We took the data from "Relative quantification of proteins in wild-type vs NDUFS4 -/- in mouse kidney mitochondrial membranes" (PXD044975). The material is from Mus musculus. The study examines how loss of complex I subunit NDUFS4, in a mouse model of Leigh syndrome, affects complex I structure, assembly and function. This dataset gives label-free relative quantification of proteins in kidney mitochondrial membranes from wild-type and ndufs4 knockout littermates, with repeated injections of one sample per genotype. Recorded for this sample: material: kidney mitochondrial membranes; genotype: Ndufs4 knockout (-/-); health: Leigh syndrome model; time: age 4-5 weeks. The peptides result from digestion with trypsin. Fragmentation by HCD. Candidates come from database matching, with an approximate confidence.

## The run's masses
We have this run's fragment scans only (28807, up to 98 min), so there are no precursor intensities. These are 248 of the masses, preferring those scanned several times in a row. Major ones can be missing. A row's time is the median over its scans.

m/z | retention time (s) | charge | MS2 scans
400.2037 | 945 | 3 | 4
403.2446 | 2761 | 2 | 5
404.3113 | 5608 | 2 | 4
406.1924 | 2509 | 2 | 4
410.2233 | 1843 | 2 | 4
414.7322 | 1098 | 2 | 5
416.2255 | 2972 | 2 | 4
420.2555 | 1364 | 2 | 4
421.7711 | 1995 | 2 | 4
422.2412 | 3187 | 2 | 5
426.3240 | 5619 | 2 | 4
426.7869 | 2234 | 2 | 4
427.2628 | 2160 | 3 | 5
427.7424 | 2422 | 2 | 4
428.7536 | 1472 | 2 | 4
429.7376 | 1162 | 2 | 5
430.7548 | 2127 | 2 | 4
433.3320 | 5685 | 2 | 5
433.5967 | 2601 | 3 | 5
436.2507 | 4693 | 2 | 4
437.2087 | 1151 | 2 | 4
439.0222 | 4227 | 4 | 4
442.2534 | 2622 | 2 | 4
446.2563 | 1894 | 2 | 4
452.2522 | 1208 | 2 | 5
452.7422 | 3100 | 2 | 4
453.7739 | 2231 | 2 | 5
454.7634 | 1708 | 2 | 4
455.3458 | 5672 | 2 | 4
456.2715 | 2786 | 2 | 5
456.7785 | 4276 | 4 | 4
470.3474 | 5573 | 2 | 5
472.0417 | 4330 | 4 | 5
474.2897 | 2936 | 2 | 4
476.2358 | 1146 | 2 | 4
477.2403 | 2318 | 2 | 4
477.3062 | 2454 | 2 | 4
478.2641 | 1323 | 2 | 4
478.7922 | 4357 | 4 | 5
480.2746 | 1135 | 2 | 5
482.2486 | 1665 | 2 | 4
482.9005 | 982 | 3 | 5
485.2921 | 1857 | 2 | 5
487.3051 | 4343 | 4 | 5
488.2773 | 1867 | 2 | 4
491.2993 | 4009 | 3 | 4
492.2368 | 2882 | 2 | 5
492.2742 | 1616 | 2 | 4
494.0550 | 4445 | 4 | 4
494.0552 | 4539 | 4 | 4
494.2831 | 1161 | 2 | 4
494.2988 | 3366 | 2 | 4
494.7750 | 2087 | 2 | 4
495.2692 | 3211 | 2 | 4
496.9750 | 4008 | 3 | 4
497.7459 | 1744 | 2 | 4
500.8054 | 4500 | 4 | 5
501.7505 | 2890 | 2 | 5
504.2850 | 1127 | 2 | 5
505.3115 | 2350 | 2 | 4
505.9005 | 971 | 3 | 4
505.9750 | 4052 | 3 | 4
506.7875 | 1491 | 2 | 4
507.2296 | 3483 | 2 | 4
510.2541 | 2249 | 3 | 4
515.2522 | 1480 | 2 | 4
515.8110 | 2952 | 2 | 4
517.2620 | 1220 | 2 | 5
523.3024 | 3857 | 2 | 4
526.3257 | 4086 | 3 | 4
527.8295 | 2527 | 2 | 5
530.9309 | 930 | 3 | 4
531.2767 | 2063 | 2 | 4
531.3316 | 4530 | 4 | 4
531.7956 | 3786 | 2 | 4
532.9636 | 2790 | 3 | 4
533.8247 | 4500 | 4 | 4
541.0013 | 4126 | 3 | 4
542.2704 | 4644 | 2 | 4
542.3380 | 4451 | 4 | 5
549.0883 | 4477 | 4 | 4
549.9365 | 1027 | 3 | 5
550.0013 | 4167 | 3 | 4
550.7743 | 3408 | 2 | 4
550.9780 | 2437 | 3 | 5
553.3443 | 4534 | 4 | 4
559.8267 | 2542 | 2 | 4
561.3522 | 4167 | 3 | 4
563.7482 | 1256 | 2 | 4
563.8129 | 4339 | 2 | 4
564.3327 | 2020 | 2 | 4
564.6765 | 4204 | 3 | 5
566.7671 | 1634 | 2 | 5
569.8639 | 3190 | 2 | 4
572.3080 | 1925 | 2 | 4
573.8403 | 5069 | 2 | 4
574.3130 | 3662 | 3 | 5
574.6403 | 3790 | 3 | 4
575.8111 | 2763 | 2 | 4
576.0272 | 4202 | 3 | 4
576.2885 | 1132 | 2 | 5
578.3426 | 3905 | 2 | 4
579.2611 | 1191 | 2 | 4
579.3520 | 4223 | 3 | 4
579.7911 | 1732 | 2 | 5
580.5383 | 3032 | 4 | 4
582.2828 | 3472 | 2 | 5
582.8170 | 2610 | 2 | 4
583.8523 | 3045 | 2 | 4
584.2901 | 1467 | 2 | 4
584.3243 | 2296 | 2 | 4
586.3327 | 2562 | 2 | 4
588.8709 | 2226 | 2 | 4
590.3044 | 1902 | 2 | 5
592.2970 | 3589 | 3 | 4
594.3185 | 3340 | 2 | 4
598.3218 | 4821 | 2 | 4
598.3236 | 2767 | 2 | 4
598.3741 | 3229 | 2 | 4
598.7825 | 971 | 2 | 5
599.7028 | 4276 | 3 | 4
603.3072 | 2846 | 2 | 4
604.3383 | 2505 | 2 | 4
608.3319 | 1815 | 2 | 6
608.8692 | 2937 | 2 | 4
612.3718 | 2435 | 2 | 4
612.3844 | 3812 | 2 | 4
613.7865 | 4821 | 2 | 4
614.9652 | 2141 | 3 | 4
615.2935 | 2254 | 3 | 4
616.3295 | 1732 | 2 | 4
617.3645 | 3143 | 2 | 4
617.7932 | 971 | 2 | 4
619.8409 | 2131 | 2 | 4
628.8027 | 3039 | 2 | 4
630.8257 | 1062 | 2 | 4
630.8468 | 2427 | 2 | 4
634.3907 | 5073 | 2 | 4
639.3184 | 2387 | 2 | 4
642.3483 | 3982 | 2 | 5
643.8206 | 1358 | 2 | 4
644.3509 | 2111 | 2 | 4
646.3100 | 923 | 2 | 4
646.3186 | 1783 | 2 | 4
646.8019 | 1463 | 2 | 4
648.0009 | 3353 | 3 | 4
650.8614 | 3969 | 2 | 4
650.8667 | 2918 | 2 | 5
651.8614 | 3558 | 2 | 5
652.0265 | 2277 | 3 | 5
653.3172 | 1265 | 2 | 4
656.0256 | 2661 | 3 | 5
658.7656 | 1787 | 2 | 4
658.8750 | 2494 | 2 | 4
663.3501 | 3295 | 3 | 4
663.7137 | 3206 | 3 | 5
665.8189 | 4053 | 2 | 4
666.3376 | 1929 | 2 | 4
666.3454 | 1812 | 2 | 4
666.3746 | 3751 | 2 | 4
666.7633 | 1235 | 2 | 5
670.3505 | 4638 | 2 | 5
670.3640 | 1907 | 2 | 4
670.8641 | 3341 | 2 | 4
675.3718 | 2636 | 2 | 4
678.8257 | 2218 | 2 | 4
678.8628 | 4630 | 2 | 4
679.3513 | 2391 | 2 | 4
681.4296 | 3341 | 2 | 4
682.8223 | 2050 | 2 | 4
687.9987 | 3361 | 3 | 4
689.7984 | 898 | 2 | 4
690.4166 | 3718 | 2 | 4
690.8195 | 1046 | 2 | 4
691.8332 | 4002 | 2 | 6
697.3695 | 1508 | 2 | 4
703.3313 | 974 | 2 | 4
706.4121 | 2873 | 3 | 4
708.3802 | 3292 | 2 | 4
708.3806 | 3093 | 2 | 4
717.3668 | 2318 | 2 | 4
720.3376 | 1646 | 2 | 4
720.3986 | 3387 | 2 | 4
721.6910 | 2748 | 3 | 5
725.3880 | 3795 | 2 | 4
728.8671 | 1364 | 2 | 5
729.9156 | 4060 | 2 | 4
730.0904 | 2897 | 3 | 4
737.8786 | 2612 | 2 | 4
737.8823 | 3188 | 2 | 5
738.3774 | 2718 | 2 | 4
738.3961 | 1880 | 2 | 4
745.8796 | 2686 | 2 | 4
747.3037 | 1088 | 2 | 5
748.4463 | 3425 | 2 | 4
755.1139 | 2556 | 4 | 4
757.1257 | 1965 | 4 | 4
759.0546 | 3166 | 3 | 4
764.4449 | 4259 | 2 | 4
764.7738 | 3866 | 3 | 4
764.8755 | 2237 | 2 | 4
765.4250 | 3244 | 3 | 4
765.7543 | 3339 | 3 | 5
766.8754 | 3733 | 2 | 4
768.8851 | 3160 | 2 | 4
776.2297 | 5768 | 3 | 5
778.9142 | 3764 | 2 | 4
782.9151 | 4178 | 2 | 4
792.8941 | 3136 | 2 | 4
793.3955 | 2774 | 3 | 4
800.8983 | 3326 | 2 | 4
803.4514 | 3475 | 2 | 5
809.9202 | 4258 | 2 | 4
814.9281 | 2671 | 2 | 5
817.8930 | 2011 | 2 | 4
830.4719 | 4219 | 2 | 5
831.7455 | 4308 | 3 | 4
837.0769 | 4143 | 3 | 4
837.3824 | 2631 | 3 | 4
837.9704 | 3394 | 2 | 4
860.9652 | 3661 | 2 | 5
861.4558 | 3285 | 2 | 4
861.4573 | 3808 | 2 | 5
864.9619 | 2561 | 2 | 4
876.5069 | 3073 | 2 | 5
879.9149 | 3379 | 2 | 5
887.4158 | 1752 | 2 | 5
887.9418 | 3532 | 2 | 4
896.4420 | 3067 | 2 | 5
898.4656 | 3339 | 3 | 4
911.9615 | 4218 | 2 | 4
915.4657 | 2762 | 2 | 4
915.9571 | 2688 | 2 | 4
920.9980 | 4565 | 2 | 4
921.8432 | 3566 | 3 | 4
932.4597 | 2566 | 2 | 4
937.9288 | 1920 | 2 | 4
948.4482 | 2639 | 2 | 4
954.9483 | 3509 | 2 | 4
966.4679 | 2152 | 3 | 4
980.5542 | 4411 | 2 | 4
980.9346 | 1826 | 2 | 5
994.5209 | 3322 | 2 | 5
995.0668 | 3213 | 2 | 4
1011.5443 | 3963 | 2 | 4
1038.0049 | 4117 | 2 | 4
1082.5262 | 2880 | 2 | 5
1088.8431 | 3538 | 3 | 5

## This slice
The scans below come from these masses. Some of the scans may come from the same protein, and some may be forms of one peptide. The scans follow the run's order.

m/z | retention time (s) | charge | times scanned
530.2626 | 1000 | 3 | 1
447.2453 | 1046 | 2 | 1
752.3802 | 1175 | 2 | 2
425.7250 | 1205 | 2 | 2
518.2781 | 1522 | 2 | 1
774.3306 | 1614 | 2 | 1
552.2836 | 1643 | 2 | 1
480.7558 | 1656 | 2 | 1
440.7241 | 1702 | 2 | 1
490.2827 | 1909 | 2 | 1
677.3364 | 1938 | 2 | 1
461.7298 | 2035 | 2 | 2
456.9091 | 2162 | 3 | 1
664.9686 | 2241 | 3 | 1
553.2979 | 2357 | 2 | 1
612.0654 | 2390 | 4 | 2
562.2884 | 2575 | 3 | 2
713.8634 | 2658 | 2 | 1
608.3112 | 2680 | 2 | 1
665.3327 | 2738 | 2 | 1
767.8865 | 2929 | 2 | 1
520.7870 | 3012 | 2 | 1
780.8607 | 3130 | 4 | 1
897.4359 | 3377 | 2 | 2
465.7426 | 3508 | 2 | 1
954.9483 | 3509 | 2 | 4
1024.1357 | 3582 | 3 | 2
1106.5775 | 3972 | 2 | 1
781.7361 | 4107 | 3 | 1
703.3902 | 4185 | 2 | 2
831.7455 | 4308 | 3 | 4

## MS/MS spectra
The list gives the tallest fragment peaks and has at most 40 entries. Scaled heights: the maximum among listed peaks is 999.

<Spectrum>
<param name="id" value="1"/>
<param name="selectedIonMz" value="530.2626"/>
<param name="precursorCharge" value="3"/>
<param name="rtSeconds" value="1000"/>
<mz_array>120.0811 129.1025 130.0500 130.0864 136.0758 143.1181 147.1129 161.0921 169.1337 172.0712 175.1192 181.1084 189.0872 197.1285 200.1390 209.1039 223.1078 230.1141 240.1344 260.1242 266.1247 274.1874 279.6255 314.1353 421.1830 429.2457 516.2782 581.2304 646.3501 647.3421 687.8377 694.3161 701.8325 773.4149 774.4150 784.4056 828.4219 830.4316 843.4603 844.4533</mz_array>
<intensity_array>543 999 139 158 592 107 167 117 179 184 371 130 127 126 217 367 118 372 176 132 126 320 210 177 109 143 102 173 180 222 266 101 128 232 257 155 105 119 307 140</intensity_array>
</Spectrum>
Proposed peptide: HAPDHSTPVEETLR
Conf.: medium, 80%
Fragment annotation: 175.1192 y1 | 647.3421 y5 | 843.4603 y7 | 516.2782 y9++ | 209.1039 b2 | 421.1830 b4 | 279.6255 b5++ | 314.1353 b6-H2O++ | 181.1084 a2

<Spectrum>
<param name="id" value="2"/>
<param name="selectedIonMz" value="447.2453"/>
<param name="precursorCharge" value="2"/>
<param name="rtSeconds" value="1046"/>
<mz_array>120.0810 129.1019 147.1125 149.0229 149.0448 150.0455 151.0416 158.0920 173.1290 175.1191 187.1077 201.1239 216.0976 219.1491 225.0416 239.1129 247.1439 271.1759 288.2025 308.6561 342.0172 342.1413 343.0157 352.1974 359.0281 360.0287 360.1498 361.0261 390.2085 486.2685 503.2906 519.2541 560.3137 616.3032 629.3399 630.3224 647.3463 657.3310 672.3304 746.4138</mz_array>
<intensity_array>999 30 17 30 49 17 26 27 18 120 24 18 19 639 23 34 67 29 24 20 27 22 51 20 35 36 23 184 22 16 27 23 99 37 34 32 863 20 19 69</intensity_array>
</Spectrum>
Proposed peptide: FVSGSQLR
Conf.: high, 99%
Fragment annotation: 175.1191 y1 | 288.2025 y2 | 503.2906 y4 | 560.3137 y5 | 647.3463 y6 | 746.4138 y7 | 247.1439 b2 | 158.0920 y1-NH3 | 271.1759 y2-NH3 | 486.2685 y4-NH3 | 629.3399 y6-H2O | 630.3224 y6-NH3 | 219.1491 a2 | 187.1077 internal VS | 216.0976 internal SQ | 360.1498 internal SGSQ | 120.0810 F immonium

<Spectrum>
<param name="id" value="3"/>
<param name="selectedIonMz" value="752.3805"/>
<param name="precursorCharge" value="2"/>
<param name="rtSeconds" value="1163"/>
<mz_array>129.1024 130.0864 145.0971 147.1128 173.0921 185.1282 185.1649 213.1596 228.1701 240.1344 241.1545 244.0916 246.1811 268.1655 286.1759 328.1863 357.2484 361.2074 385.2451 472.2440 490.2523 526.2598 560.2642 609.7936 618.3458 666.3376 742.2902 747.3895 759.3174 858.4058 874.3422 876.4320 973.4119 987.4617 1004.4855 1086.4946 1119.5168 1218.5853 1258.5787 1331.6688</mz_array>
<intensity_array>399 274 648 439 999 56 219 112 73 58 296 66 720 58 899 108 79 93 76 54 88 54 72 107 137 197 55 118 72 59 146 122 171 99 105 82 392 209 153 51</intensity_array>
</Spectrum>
Proposed peptide: TALVDQEEKEDVK
Conf.: high, 99%
Fragment annotation: 147.1128 y1 | 246.1811 y2 | 361.2074 y3 | 490.2523 y4 | 618.3458 y5 | 747.3895 y6 | 876.4320 y7 | 1004.4855 y8 | 1119.5168 y9 | 560.2642 y9++ | 1218.5853 y10 | 609.7936 y10++ | 1331.6688 y11 | 666.3376 y11++ | 173.0921 b2 | 286.1759 b3 | 385.2451 b4 | 1258.5787 b11 | 129.1024 y1-H2O | 130.0864 y1-NH3 | 228.1701 y2-H2O | 472.2440 y4-H2O | 987.4617 y8-NH3 | 268.1655 b3-H2O | 145.0971 a2 | 357.2484 a4 | 185.1282 internal AL | 185.1649 internal LV-CO | 213.1596 internal LV | 244.0916 internal DQ | 328.1863 internal LVD

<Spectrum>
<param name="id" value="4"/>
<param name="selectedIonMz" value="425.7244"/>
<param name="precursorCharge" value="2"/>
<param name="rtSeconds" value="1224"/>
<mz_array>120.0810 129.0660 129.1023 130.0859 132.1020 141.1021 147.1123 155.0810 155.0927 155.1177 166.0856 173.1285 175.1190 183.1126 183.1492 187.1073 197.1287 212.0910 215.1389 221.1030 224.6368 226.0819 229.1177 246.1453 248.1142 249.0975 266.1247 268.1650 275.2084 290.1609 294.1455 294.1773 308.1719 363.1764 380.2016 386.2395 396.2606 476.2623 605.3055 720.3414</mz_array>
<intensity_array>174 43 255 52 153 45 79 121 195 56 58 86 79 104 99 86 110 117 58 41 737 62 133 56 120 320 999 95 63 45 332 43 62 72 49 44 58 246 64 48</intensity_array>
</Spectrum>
Proposed peptide: HQPIENL
Conf.: high, 98%
Fragment annotation: 132.1020 y1 | 246.1453 y2 | 266.1247 b2 | 363.1764 b3 | 476.2623 b4 | 605.3055 b5 | 229.1177 y2-NH3 | 248.1142 b2-H2O | 249.0975 b2-NH3

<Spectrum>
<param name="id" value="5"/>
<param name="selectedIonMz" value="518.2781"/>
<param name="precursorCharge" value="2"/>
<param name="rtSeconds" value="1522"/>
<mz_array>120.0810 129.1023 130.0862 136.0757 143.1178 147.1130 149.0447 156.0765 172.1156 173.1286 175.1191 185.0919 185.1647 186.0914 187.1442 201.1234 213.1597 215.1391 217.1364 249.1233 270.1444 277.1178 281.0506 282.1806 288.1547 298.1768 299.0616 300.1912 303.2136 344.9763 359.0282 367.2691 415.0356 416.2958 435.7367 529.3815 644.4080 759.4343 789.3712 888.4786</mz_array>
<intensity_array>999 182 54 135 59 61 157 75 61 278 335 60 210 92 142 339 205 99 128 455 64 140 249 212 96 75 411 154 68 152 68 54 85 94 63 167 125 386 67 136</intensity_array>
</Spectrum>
Proposed peptide: FEDDLIKR
Conf.: high, 99%
Fragment annotation: 175.1191 y1 | 303.2136 y2 | 416.2958 y3 | 529.3815 y4 | 644.4080 y5 | 759.4343 y6 | 888.4786 y7 | 277.1178 b2 | 435.7367 y7-H2O++ | 249.1233 a2 | 120.0810 F immonium

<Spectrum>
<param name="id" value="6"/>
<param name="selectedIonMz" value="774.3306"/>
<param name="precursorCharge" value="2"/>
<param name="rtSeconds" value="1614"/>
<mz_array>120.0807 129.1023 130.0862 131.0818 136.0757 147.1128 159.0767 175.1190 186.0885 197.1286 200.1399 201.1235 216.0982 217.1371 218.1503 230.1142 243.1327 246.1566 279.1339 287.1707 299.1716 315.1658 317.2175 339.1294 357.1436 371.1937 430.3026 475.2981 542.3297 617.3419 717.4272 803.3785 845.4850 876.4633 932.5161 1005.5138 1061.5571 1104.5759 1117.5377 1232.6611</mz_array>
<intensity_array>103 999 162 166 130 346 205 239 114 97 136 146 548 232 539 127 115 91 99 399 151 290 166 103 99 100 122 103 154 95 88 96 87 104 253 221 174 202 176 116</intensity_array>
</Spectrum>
Proposed peptide: unknown
Part of the spectrum fits: SAGVKVETTEDLVAK/2 at m/z 773.92, with 147.1128 y1 | 159.0767 b2 | 216.0982 b3 | 218.1503 y2 | 315.1658 b4 | 317.2175 y3 | 430.3026 y4 | 542.3297 b6 | 876.4633 y8 | 1005.5138 y9 | 1104.5759 y10 | 1117.5377 b11

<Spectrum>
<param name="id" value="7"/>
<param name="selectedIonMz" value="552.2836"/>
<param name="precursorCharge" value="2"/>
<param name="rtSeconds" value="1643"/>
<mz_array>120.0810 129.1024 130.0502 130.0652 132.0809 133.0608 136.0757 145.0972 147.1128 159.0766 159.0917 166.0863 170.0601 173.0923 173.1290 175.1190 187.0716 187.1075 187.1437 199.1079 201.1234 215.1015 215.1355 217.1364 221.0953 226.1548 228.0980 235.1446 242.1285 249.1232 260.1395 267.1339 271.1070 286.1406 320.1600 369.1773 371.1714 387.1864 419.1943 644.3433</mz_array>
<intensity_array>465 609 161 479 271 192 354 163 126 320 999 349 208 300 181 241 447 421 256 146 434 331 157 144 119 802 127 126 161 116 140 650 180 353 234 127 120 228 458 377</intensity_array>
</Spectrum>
Proposed peptide: WTTAPKPTMA
Conf.: low, 60%
Fragment annotation: 221.0953 y2 | 419.1943 y4 | 644.3433 y6 | 371.1714 b3-H2O | 260.1395 a2 | 159.0917 W immonium

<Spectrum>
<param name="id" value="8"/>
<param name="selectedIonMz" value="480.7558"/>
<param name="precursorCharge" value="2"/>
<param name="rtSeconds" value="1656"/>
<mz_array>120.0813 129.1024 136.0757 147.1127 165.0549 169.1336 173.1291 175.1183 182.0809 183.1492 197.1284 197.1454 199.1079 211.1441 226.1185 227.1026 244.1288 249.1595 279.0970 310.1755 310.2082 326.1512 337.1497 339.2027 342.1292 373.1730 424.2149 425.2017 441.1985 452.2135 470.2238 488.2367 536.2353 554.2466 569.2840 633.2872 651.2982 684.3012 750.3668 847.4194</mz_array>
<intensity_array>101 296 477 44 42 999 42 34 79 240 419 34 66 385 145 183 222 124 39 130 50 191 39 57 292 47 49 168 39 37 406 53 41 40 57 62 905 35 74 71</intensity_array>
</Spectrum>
Proposed peptide: IPVPEDKY
Conf.: high, 99%
Fragment annotation: 182.0809 y1 | 310.1755 y2 | 425.2017 y3 | 554.2466 y4 | 651.2982 y5 | 326.1512 y5++ | 750.3668 y6 | 847.4194 y7 | 424.2149 y7++ | 211.1441 b2 | 310.2082 b3 | 536.2353 y4-H2O | 633.2872 y5-H2O | 183.1492 a2 | 169.1336 internal PV-CO | 197.1284 internal PV | 199.1079 internal PE-CO | 227.1026 internal PE | 244.1288 internal DK | 342.1292 internal PED | 373.1730 internal EDK | 441.1985 internal VPED | 470.2238 internal PEDK | 136.0757 Y immonium

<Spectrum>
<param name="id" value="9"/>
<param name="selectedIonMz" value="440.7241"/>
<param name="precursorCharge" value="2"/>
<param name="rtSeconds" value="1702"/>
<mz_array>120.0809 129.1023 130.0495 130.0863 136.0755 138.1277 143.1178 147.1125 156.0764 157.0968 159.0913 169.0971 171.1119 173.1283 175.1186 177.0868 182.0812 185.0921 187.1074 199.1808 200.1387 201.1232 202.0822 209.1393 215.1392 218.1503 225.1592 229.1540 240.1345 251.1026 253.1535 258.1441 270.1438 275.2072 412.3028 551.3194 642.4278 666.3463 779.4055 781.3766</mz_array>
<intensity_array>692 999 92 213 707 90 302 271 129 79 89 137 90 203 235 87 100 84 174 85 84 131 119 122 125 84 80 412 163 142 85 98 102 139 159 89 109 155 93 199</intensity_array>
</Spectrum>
Proposed peptide: VDDFEKK
Conf.: high, 98%
Fragment annotation: 147.1125 y1 | 275.2072 y2 | 551.3194 y4 | 666.3463 y5 | 781.3766 y6 | 129.1023 y1-H2O | 130.0863 y1-NH3 | 187.1074 a2 | 120.0809 F immonium

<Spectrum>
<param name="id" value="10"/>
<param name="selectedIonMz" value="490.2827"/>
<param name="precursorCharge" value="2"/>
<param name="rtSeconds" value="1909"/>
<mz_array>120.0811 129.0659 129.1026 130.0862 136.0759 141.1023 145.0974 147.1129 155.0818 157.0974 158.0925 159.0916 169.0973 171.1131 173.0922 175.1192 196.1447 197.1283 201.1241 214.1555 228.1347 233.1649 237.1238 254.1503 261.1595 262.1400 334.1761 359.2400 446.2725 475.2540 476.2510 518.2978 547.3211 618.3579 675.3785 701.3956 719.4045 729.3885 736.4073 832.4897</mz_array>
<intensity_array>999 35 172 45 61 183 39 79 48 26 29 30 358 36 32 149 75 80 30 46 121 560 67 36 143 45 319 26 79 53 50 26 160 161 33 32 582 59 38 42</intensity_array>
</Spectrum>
Proposed peptide: FLTATSLAR
Conf.: high, 99%
Fragment annotation: 175.1192 y1 | 359.2400 y3 | 446.2725 y4 | 547.3211 y5 | 618.3579 y6 | 719.4045 y7 | 832.4897 y8 | 261.1595 b2 | 158.0925 y1-NH3 | 701.3956 y7-H2O | 233.1649 a2 | 145.0974 internal TA-CO | 155.0818 internal TA-H2O | 173.0922 internal TA | 201.1241 internal SL | 120.0811 F immonium

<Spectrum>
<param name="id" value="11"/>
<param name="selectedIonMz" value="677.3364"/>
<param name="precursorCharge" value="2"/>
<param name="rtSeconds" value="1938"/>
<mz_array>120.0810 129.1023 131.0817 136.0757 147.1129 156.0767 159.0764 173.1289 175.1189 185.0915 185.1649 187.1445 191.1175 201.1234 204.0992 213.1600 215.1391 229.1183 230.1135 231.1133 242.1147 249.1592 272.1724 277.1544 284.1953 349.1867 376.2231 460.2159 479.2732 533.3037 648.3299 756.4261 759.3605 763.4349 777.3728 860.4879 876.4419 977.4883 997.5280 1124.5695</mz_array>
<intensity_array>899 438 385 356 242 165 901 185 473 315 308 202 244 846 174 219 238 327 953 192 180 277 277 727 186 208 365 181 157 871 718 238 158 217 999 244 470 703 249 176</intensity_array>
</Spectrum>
Proposed peptide: SAAFTVEN(deam)GSTIR
Conf.: high, 99%
Fragment annotation: 175.1189 y1 | 533.3037 y5 | 648.3299 y6 | 777.3728 y7 | 876.4419 y8 | 977.4883 y9 | 159.0764 b2 | 230.1135 b3 | 759.3605 y7-H2O | 460.2159 b5-H2O | 131.0817 a2 | 173.1289 internal TV-CO | 187.1445 internal TI-CO | 201.1234 internal TV | 215.1391 internal TI | 229.1183 internal VE | 120.0810 F immonium

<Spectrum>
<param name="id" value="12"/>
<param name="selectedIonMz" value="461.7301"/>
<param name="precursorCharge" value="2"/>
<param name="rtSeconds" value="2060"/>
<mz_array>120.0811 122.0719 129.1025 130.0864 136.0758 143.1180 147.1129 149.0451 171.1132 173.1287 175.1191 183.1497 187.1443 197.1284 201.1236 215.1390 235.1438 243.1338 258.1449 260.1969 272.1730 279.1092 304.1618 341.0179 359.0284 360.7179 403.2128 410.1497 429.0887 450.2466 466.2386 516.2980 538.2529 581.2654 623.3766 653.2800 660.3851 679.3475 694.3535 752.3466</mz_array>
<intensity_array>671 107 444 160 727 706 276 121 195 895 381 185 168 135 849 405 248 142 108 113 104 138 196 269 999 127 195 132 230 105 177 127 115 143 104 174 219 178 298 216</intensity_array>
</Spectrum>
Proposed peptide: GLVDDFEK
Conf.: fairly high, 85%
Fragment annotation: 147.1129 y1 | 538.2529 y4 | 653.2800 y5 | 752.3466 y6 | 171.1132 b2 | 129.1025 y1-H2O | 130.0864 y1-NH3 | 258.1449 y2-H2O | 143.1180 a2 | 120.0811 F immonium

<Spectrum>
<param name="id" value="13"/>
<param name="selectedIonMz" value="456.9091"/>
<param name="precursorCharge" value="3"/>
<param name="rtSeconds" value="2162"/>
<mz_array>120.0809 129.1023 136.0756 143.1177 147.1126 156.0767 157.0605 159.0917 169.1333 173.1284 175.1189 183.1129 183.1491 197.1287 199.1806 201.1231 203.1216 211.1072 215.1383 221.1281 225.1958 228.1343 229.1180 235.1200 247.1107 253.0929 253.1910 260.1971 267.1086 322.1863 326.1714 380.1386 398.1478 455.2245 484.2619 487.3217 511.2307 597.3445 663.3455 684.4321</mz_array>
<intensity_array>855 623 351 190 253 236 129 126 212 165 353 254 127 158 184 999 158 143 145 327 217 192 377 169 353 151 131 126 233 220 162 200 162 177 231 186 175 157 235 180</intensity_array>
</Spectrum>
Proposed peptide: SDVEVELLAHTR
Conf.: low, 55%
Fragment annotation: 175.1189 y1 | 484.2619 y4 | 597.3445 y5

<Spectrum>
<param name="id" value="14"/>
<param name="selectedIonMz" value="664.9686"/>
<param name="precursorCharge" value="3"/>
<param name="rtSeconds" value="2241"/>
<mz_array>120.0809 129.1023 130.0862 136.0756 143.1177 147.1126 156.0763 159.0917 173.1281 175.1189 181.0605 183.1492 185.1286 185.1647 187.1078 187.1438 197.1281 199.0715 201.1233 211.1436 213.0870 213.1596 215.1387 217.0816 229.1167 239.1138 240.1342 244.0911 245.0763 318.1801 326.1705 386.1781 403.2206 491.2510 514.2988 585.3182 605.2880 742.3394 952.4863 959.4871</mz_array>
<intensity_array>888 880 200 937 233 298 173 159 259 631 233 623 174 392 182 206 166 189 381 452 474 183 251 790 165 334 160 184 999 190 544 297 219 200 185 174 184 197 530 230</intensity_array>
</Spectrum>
Proposed peptide: DELYDQNYPIHSVEDR
Conf.: fairly high, 85%
Fragment annotation: 175.1189 y1 | 605.2880 y5 | 742.3394 y6 | 952.4863 y8 | 245.0763 b2 | 217.0816 a2 | 136.0756 Y immonium

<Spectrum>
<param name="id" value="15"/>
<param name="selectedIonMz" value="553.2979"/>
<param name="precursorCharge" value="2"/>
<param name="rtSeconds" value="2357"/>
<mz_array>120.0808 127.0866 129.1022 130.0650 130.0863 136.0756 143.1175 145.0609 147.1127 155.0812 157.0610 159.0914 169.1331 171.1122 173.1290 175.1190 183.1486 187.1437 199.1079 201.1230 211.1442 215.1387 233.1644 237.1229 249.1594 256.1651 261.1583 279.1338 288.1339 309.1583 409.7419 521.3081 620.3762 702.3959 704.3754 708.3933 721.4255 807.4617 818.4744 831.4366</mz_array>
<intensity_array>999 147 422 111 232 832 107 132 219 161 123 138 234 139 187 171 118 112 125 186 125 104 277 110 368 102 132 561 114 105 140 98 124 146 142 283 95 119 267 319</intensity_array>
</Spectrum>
Proposed peptide: SGGPVSLDFVK
Conf.: fairly high, 85%
Fragment annotation: 147.1127 y1 | 708.3933 y6 | 807.4617 y7 | 145.0609 b2 | 129.1022 y1-H2O | 130.0863 y1-NH3 | 120.0808 F immonium

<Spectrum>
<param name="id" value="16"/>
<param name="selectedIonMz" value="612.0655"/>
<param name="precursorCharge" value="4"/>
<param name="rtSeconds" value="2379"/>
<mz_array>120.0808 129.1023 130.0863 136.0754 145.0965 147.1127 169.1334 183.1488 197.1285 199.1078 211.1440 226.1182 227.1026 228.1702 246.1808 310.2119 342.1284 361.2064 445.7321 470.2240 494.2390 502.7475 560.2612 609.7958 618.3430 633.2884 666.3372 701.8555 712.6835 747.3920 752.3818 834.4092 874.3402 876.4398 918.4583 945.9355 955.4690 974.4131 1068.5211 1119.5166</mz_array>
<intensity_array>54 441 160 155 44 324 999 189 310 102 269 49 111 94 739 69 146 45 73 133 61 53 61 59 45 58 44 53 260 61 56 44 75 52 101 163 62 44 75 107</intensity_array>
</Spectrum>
Against scan 3, this peptide measures about 941.49 Da heavier. Shared peaks include scan 3's y2, y3, y5, y6, y9, y9++, y10++ and y11++.
Proposed peptide: IPVPEDKYTALVDQEEKEDVK
Conf.: high, 99%
Fragment annotation: 147.1127 y1 | 246.1808 y2 | 361.2064 y3 | 618.3430 y5 | 747.3920 y6 | 502.7475 y8++ | 1119.5166 y9 | 560.2612 y9++ | 609.7958 y10++ | 666.3372 y11++ | 701.8555 y12++ | 752.3818 y13++ | 955.4690 y16++ | 1068.5211 y18++ | 712.6835 y18+++ | 211.1440 b2 | 310.2119 b3 | 129.1023 y1-H2O | 130.0863 y1-NH3 | 228.1702 y2-H2O | 494.2390 y8-NH3++ | 183.1488 a2 | 169.1334 internal PV-CO | 197.1285 internal PV | 199.1078 internal PE-CO | 227.1026 internal PE | 342.1284 internal PED | 470.2240 internal PEDK | 633.2884 internal PEDKY | 136.0754 Y immonium

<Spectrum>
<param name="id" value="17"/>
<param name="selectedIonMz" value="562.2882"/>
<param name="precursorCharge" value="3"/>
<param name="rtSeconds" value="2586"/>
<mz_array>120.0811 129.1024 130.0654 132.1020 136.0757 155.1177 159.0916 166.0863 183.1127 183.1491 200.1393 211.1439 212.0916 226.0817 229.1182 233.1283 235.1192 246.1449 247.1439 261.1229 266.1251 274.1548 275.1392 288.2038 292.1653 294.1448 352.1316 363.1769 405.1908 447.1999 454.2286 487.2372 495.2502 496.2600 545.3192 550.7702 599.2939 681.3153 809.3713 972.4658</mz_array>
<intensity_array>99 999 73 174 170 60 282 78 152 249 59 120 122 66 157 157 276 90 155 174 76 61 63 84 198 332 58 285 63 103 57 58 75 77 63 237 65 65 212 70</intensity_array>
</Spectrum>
Proposed peptide: KYPYWPHQPIENL
Conf.: high, 99%
Fragment annotation: 132.1020 y1 | 246.1449 y2 | 292.1653 b2 | 972.4658 b7 | 550.7702 b8++ | 599.2939 b9++ | 229.1182 y2-NH3 | 274.1548 b2-H2O | 275.1392 b2-NH3 | 363.1769 internal PHQ | 447.1999 internal PYW | 454.2286 internal PIEN | 681.3153 internal PYWPH | 809.3713 internal PYWPHQ | 136.0757 Y immonium | 159.0916 W immonium

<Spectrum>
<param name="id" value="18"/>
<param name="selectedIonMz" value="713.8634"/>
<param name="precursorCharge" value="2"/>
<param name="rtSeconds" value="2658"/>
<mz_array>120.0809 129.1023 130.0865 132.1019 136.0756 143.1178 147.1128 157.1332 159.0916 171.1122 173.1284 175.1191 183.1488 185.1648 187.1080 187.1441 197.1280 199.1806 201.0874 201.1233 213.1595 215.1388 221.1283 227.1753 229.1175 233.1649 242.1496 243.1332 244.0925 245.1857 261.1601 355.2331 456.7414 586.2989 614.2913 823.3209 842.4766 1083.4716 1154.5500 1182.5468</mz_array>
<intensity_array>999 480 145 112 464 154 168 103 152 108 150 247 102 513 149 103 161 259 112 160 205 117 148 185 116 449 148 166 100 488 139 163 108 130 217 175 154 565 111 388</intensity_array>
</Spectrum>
Proposed peptide: FLSEHPGGEEVLL
Conf.: medium, 80%
Fragment annotation: 132.1019 y1 | 245.1857 y2 | 261.1601 b2 | 614.2913 b5 | 1083.4716 b10 | 1182.5468 b11 | 227.1753 y2-H2O | 233.1649 a2 | 586.2989 a5 | 1154.5500 a11 | 244.0925 internal GGE | 120.0809 F immonium

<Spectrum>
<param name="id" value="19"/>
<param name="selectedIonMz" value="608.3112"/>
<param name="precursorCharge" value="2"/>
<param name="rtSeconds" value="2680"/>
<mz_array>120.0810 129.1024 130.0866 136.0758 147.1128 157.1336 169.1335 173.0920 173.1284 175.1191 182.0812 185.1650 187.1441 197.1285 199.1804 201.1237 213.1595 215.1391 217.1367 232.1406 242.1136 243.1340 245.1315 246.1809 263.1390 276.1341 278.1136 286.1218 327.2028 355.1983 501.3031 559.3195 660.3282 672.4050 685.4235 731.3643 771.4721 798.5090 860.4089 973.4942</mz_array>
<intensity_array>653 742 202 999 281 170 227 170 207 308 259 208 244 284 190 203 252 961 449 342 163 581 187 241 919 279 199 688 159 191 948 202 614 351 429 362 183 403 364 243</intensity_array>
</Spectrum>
Proposed peptide: EIIEAPMAWR
Conf.: high, 99%
Fragment annotation: 175.1191 y1 | 660.3282 y5 | 731.3643 y6 | 860.4089 y7 | 973.4942 y8 | 243.1340 b2 | 215.1391 a2

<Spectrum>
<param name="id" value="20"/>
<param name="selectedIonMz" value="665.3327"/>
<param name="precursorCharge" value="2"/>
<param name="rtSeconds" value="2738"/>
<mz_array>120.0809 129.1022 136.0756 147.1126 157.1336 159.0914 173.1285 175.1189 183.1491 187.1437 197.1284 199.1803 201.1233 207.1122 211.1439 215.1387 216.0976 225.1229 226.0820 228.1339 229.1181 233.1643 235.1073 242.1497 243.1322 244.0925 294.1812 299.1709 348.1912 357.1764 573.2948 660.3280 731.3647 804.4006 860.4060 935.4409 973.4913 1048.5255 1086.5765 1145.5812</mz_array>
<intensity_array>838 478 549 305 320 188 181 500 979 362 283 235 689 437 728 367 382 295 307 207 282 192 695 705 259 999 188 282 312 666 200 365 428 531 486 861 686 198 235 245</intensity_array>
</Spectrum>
Compared with scan 19, the neutral mass is about 114.04 Da heavier. Shared peaks include scan 19's y1, y5, y6, y7 and y8. Shifted by that mass: scan 19's b2 to 357.1764 (b3 here).
Proposed peptide: NEIIEAPMAWR
Conf.: high, 99%
Fragment annotation: 175.1189 y1 | 660.3280 y5 | 731.3647 y6 | 860.4060 y7 | 973.4913 y8 | 1086.5765 y9 | 244.0925 b2 | 357.1764 b3 | 226.0820 b2-H2O | 216.0976 a2 | 159.0914 W immonium

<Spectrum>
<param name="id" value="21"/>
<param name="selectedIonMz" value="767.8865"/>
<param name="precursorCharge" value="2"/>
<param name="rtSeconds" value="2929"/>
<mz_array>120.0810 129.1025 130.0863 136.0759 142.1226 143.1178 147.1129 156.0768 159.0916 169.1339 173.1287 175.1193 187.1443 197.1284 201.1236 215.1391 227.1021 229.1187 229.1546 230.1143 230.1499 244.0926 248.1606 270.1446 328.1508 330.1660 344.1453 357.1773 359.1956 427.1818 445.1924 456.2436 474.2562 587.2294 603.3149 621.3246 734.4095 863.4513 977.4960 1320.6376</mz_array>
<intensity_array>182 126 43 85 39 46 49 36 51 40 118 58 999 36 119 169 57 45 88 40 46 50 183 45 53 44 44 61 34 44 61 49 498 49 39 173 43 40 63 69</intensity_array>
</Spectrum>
Proposed peptide: TIDDLNEIFPETK
Conf.: high, 99%
Fragment annotation: 147.1129 y1 | 248.1606 y2 | 474.2562 y4 | 621.3246 y5 | 734.4095 y6 | 863.4513 y7 | 977.4960 y8 | 1320.6376 y11 | 215.1391 b2 | 330.1660 b3 | 445.1924 b4 | 129.1025 y1-H2O | 130.0863 y1-NH3 | 230.1499 y2-H2O | 359.1956 y3-H2O | 456.2436 y4-H2O | 197.1284 b2-H2O | 427.1818 b4-H2O | 187.1443 a2 | 201.1236 internal ID-CO | 227.1021 internal PE | 229.1187 internal ID | 244.0926 internal NE | 328.1508 internal PET | 344.1453 internal IDD | 357.1773 internal LNE | 120.0810 F immonium

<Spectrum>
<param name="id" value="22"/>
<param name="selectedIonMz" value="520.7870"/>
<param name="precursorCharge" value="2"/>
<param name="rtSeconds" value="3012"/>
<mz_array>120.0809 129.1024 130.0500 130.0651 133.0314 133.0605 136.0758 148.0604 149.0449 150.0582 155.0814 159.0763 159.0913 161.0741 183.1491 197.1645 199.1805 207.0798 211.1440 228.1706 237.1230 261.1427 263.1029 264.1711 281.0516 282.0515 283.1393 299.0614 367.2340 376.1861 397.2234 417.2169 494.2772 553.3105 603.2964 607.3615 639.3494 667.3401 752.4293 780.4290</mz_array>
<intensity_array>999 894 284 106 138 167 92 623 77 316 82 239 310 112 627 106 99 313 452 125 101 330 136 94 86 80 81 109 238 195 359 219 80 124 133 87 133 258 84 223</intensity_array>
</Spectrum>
Proposed peptide: KYDFLIIE
Conf.: low, 50%
Fragment annotation: 148.0604 y1 | 261.1427 y2 | 667.3401 b5 | 780.4290 b6 | 130.0500 y1-H2O | 264.1711 a2 | 639.3494 a5 | 752.4293 a6 | 376.1861 internal DFL | 120.0809 F immonium | 136.0758 Y immonium

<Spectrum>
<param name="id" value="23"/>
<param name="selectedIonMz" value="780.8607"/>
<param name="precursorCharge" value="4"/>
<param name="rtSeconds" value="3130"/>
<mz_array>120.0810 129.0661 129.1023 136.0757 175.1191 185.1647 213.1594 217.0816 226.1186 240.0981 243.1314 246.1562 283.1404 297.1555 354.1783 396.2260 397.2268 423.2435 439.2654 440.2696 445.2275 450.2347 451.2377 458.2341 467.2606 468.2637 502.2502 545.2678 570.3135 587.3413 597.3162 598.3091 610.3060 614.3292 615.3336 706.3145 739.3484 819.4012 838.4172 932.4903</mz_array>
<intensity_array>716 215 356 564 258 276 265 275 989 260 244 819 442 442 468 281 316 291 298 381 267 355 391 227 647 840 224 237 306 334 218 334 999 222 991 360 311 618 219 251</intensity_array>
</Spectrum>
Proposed peptide: HPGGEEVLLEQAGADATESFEDVGHSPDAR
Conf.: fairly high, 90%
Fragment annotation: 175.1191 y1 | 246.1562 y2 | 458.2341 y4 | 545.2678 y5 | 739.3484 y7 | 838.4172 y8 | 706.3145 b7 | 819.4012 b8 | 932.4903 b9 | 120.0810 F immonium

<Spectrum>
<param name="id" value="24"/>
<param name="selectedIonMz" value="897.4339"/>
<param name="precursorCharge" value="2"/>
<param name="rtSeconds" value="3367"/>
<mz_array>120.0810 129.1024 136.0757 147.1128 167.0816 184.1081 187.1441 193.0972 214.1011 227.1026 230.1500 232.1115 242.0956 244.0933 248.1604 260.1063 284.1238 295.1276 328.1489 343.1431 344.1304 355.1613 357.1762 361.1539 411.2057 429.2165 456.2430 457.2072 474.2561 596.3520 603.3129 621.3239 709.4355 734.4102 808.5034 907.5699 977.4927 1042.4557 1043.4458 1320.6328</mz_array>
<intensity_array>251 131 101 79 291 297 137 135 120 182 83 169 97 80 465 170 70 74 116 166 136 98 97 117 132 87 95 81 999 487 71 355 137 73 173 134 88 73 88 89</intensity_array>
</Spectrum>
Against scan 21, this peptide measures about 259.09 Da heavier. Shared peaks include scan 21's y1, y2, y4, y5, y6 and y8.
Proposed peptide: QMTIDDLNEIFPETK
Conf.: high, 99%
Fragment annotation: 147.1128 y1 | 248.1604 y2 | 474.2561 y4 | 621.3239 y5 | 734.4102 y6 | 977.4927 y8 | 260.1063 b2 | 361.1539 b3 | 129.1024 y1-H2O | 230.1500 y2-H2O | 456.2430 y4-H2O | 242.0956 b2-H2O | 343.1431 b3-H2O | 344.1304 b3-NH3 | 457.2072 b4-NH3 | 1042.4557 b9-H2O | 232.1115 a2 | 227.1026 internal PE | 244.0933 internal NE | 328.1489 internal PET | 357.1762 internal LNE | 120.0810 F immonium

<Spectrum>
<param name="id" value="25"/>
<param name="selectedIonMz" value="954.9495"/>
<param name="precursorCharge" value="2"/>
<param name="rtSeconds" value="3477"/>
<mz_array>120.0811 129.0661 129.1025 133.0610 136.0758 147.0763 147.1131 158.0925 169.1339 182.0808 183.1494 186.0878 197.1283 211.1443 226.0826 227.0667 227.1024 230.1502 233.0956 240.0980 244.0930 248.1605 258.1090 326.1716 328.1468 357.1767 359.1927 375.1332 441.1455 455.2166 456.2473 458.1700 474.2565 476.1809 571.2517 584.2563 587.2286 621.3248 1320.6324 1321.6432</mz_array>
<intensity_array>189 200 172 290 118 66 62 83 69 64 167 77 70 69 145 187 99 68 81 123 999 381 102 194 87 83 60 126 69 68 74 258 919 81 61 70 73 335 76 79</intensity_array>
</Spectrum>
Against scan 24, this peptide measures about 115.03 Da heavier. Recurring here: scan 24's y1, y2, y4 and y5. Shifted by that mass: that scan's b2 to 375.1332 (b3 here), b3 to 476.1809 (b4 here).
Proposed peptide: DQMTIDDLNEIFPETK
Conf.: high, 99%
Fragment annotation: 147.1131 y1 | 248.1605 y2 | 474.2565 y4 | 621.3248 y5 | 1320.6324 y11 | 244.0930 b2 | 375.1332 b3 | 476.1809 b4 | 129.1025 y1-H2O | 230.1502 y2-H2O | 359.1927 y3-H2O | 456.2473 y4-H2O | 226.0826 b2-H2O | 227.0667 b2-NH3 | 458.1700 b4-H2O | 571.2517 b5-H2O | 227.1024 internal PE | 233.0956 internal MT | 357.1767 internal LNE | 120.0811 F immonium | 1321.6432 y11 13C

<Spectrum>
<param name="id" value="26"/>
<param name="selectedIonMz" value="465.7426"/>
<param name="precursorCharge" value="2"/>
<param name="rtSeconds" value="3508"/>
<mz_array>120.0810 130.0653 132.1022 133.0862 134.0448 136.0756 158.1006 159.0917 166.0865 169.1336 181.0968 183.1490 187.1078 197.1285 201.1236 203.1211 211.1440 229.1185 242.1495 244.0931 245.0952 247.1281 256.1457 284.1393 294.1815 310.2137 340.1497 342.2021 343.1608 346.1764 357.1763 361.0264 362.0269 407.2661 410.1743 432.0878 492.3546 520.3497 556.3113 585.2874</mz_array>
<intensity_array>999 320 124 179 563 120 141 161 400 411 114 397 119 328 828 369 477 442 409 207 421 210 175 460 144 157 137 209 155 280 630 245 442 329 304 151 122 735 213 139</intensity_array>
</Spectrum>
Proposed peptide: DILQDVLD
Conf.: high, 98%
Fragment annotation: 134.0448 y1 | 247.1281 y2 | 229.1185 b2 | 342.2021 b3 | 585.2874 b5 | 201.1236 a2

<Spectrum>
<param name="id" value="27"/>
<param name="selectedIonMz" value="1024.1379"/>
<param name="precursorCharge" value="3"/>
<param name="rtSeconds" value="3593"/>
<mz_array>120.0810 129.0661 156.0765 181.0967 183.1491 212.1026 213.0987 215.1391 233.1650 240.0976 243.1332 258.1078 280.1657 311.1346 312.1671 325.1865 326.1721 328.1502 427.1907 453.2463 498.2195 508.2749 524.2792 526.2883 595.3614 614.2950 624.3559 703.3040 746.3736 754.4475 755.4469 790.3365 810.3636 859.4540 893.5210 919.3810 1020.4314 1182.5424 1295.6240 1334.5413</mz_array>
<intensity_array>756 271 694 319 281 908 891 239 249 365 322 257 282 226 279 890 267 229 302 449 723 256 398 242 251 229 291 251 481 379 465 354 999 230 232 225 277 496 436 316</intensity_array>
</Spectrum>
Proposed peptide: FLSEHPGGEEVLLEQAGADATESFEDVGH
Conf.: fairly high, 90%
Fragment annotation: 156.0765 y1 | 213.0987 y2 | 312.1671 y3 | 427.1907 y4 | 703.3040 y6 | 790.3365 y7 | 919.3810 y8 | 1020.4314 y9 | 1334.5413 y13 | 614.2950 b5 | 1182.5424 b11 | 1295.6240 b12 | 233.1650 a2 | 212.1026 internal PGG | 258.1078 internal ADA | 120.0810 F immonium

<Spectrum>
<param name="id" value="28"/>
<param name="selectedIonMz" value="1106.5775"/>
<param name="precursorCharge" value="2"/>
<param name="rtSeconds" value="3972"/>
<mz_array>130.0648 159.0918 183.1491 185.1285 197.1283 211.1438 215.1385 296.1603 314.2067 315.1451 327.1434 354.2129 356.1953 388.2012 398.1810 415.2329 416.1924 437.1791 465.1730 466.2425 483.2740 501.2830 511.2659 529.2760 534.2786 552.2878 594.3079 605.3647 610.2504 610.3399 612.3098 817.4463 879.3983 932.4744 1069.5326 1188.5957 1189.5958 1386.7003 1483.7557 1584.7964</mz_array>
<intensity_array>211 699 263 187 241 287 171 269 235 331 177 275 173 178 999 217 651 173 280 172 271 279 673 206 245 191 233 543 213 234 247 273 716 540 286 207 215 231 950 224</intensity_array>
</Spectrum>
Proposed peptide: AGWTIVTPPTPVIPDDHPLW
Conf.: high, 99%
Fragment annotation: 415.2329 y3 | 552.2878 y4 | 879.3983 y7 | 1188.5957 y10 | 1386.7003 y12 | 1483.7557 y13 | 1584.7964 y14 | 315.1451 b3 | 416.1924 b4 | 529.2760 b5 | 534.2786 y4-H2O | 398.1810 b4-H2O | 511.2659 b5-H2O | 501.2830 a5 | 183.1491 internal IP-CO | 197.1283 internal PV | 211.1438 internal IP | 215.1385 internal TI | 296.1603 internal TPP | 314.2067 internal TIV | 465.1730 internal PDDH | 605.3647 internal PPTPVI | 159.0918 W immonium | 1189.5958 y10 13C

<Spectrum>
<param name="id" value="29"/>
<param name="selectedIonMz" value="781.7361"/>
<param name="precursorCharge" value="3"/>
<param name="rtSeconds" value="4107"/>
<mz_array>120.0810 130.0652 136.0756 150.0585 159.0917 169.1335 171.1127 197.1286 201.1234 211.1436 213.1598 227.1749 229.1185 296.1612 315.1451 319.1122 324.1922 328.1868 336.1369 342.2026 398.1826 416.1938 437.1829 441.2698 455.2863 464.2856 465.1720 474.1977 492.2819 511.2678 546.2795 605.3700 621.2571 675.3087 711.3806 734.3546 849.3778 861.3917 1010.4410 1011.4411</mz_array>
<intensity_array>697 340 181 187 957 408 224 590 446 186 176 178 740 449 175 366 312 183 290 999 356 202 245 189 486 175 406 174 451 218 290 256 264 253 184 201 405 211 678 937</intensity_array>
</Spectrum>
Compared with scan 28, this peptide measures about 131.05 Da heavier. Recurring here: scan 28's b3 and b4. Shifted by that mass: that scan's y3 to 546.2795 (y4 here), y7 to 1010.4410 (y8 here).
Proposed peptide: AGWTIVTPPTPVIPDDHPLWM
Conf.: fairly high, 90%
Fragment annotation: 150.0585 y1 | 336.1369 y2 | 546.2795 y4 | 1010.4410 y8 | 315.1451 b3 | 416.1938 b4 | 398.1826 b4-H2O | 511.2678 b5-H2O | 711.3806 b7-H2O | 296.1612 internal TPP | 465.1720 internal PDDH | 492.2819 internal PPTPV | 605.3700 internal PPTPVI | 675.3087 internal PDDHPL | 159.0917 W immonium

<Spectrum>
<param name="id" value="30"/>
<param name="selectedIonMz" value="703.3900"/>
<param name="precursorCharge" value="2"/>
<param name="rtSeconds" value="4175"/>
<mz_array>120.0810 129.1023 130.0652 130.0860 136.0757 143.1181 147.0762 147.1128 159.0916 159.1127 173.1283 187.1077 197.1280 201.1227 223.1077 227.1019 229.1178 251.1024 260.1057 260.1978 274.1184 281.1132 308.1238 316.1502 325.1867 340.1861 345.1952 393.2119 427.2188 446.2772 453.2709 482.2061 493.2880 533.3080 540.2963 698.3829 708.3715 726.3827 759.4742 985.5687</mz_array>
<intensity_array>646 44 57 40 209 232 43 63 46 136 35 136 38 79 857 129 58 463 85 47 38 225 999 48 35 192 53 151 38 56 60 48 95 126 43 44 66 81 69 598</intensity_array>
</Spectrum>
Proposed peptide: SYGIPELLSWLK
Conf.: high, 99%
Fragment annotation: 147.1128 y1 | 260.1978 y2 | 446.2772 y3 | 533.3080 y4 | 759.4742 y6 | 985.5687 y8 | 493.2880 y8++ | 251.1024 b2 | 308.1238 b3 | 129.1023 y1-H2O | 130.0860 y1-NH3 | 223.1077 a2 | 173.1283 internal LS-CO | 201.1227 internal LS | 227.1019 internal PE | 274.1184 internal SW | 340.1861 internal IPE | 453.2709 internal IPEL | 726.3827 internal PELLSW | 136.0757 Y immonium | 159.0916 W immonium

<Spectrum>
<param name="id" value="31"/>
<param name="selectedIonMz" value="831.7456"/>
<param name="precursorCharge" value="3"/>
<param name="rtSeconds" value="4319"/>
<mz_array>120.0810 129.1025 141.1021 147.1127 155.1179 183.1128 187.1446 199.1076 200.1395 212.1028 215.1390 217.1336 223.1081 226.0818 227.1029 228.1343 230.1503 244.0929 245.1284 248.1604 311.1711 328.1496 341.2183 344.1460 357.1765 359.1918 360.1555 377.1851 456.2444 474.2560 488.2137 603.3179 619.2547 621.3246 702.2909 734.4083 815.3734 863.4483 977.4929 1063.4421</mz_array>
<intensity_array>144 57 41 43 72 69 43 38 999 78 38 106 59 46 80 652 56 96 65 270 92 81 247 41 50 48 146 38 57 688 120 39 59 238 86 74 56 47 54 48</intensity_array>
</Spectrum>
Compared with scan 25, the neutral mass is about 584.33 Da heavier. The peaks in common include that scan's y1, y2, y4 and y5.
Proposed peptide: NIIPFDQMTIDDLNEIFPETK
Conf.: high, 99%
Fragment annotation: 147.1127 y1 | 248.1604 y2 | 474.2560 y4 | 621.3246 y5 | 734.4083 y6 | 863.4483 y7 | 977.4929 y8 | 228.1343 b2 | 341.2183 b3 | 129.1025 y1-H2O | 230.1503 y2-H2O | 359.1918 y3-H2O | 456.2444 y4-H2O | 200.1395 a2 | 187.1446 internal TI-CO | 199.1076 internal PE-CO | 215.1390 internal TI | 217.1336 internal PF-CO | 227.1029 internal PE | 244.0929 internal DQ | 245.1284 internal PF | 328.1496 internal PET | 344.1460 internal IDD | 357.1765 internal LNE | 360.1555 internal PFD | 488.2137 internal PFDQ | 619.2547 internal PFDQM | 120.0810 F immonium

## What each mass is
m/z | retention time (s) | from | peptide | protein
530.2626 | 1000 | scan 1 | HAPDHSTPVEETLR (uncertain) | Akr7a2, if the peptide is right
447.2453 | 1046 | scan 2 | FVSGSQLR | Atp5pd
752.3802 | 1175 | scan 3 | TALVDQEEKEDVK | Atp5pd
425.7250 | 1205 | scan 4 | HQPIENL | Atp5pd
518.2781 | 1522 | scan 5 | FEDDLIKR | Aadat
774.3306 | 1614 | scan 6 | not assigned | -
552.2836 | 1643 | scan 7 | WTTAPKPTMA (uncertain) | Gatm, if the peptide is right
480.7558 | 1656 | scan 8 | IPVPEDKY | Atp5pd
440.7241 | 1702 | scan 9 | VDDFEKK | Atp5pd
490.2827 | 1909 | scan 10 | FLTATSLAR | Aadat
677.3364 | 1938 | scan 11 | SAAFTVEN(deam)GSTIR | Aadat
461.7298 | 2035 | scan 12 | GLVDDFEK | Atp5pd
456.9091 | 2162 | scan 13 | SDVEVELLAHTR (uncertain) | Sardh, if the peptide is right
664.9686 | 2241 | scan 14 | DELYDQNYPIHSVEDR | Gatm
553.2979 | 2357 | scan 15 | SGGPVSLDFVK | Sardh
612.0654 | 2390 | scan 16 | IPVPEDKYTALVDQEEKEDVK | Atp5pd
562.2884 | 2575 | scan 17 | KYPYWPHQPIENL | Atp5pd
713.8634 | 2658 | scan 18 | FLSEHPGGEEVLL (uncertain) | Cyb5b, if the peptide is right
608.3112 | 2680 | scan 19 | EIIEAPMAWR | Gatm
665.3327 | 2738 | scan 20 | NEIIEAPMAWR | Gatm
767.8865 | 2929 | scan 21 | TIDDLNEIFPETK | Atp5pd
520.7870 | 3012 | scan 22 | KYDFLIIE (uncertain) | Aadat, if the peptide is right
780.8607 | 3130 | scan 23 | HPGGEEVLLEQAGADATESFEDVGHSPDAR | Cyb5b
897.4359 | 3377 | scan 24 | QMTIDDLNEIFPETK | Atp5pd
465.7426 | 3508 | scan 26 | DILQDVLD | Sardh
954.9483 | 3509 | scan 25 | DQMTIDDLNEIFPETK | Atp5pd
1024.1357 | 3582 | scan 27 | FLSEHPGGEEVLLEQAGADATESFEDVGH | Cyb5b
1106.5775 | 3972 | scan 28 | AGWTIVTPPTPVIPDDHPLW | Gatm
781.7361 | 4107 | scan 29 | AGWTIVTPPTPVIPDDHPLWM | Gatm
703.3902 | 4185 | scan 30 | SYGIPELLSWLK | Aadat
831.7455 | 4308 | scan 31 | NIIPFDQMTIDDLNEIFPETK | Atp5pd

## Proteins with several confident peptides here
- Scans 2, 3, 4, 8, 9, 12, 16, 17, 21, 24, 25 and 31: 12 peptides of ATP synthase peripheral stalk subunit d, mitochondrial (Atp5pd, Q9DCX2). These scans cover residues 65-73, 79-99, 104-111, 124-144 and 149-161 of its 161 residues.
- Scans 5, 10, 11 and 30: 4 peptides of Kynurenine/alpha-aminoadipate aminotransferase, mitochondrial (Aadat, Q9WVM8). These scans cover residues 6-14, 50-70 and 77-88 of its 425 residues. Scan 22 may belong here too.
- Scans 14, 19, 20, 28 and 29: 5 peptides of Glycine amidinotransferase, mitochondrial (Gatm, Q9D964). These scans cover residues 177-187, 220-235 and 333-353 of its 423 residues. Scan 7 may belong here too.
- Scans 15 and 26: 2 peptides of Sarcosine dehydrogenase, mitochondrial (Sardh, Q99LB7). These scans cover residues 693-700 and 875-885 of its 919 residues. Scan 13 may belong here too.
- Scans 23 and 27: 2 peptides of Cytochrome b5 type B (Cyb5b, Q9CQX2). These scans cover residues 51-84 of its 146 residues. Scan 18 may belong here too.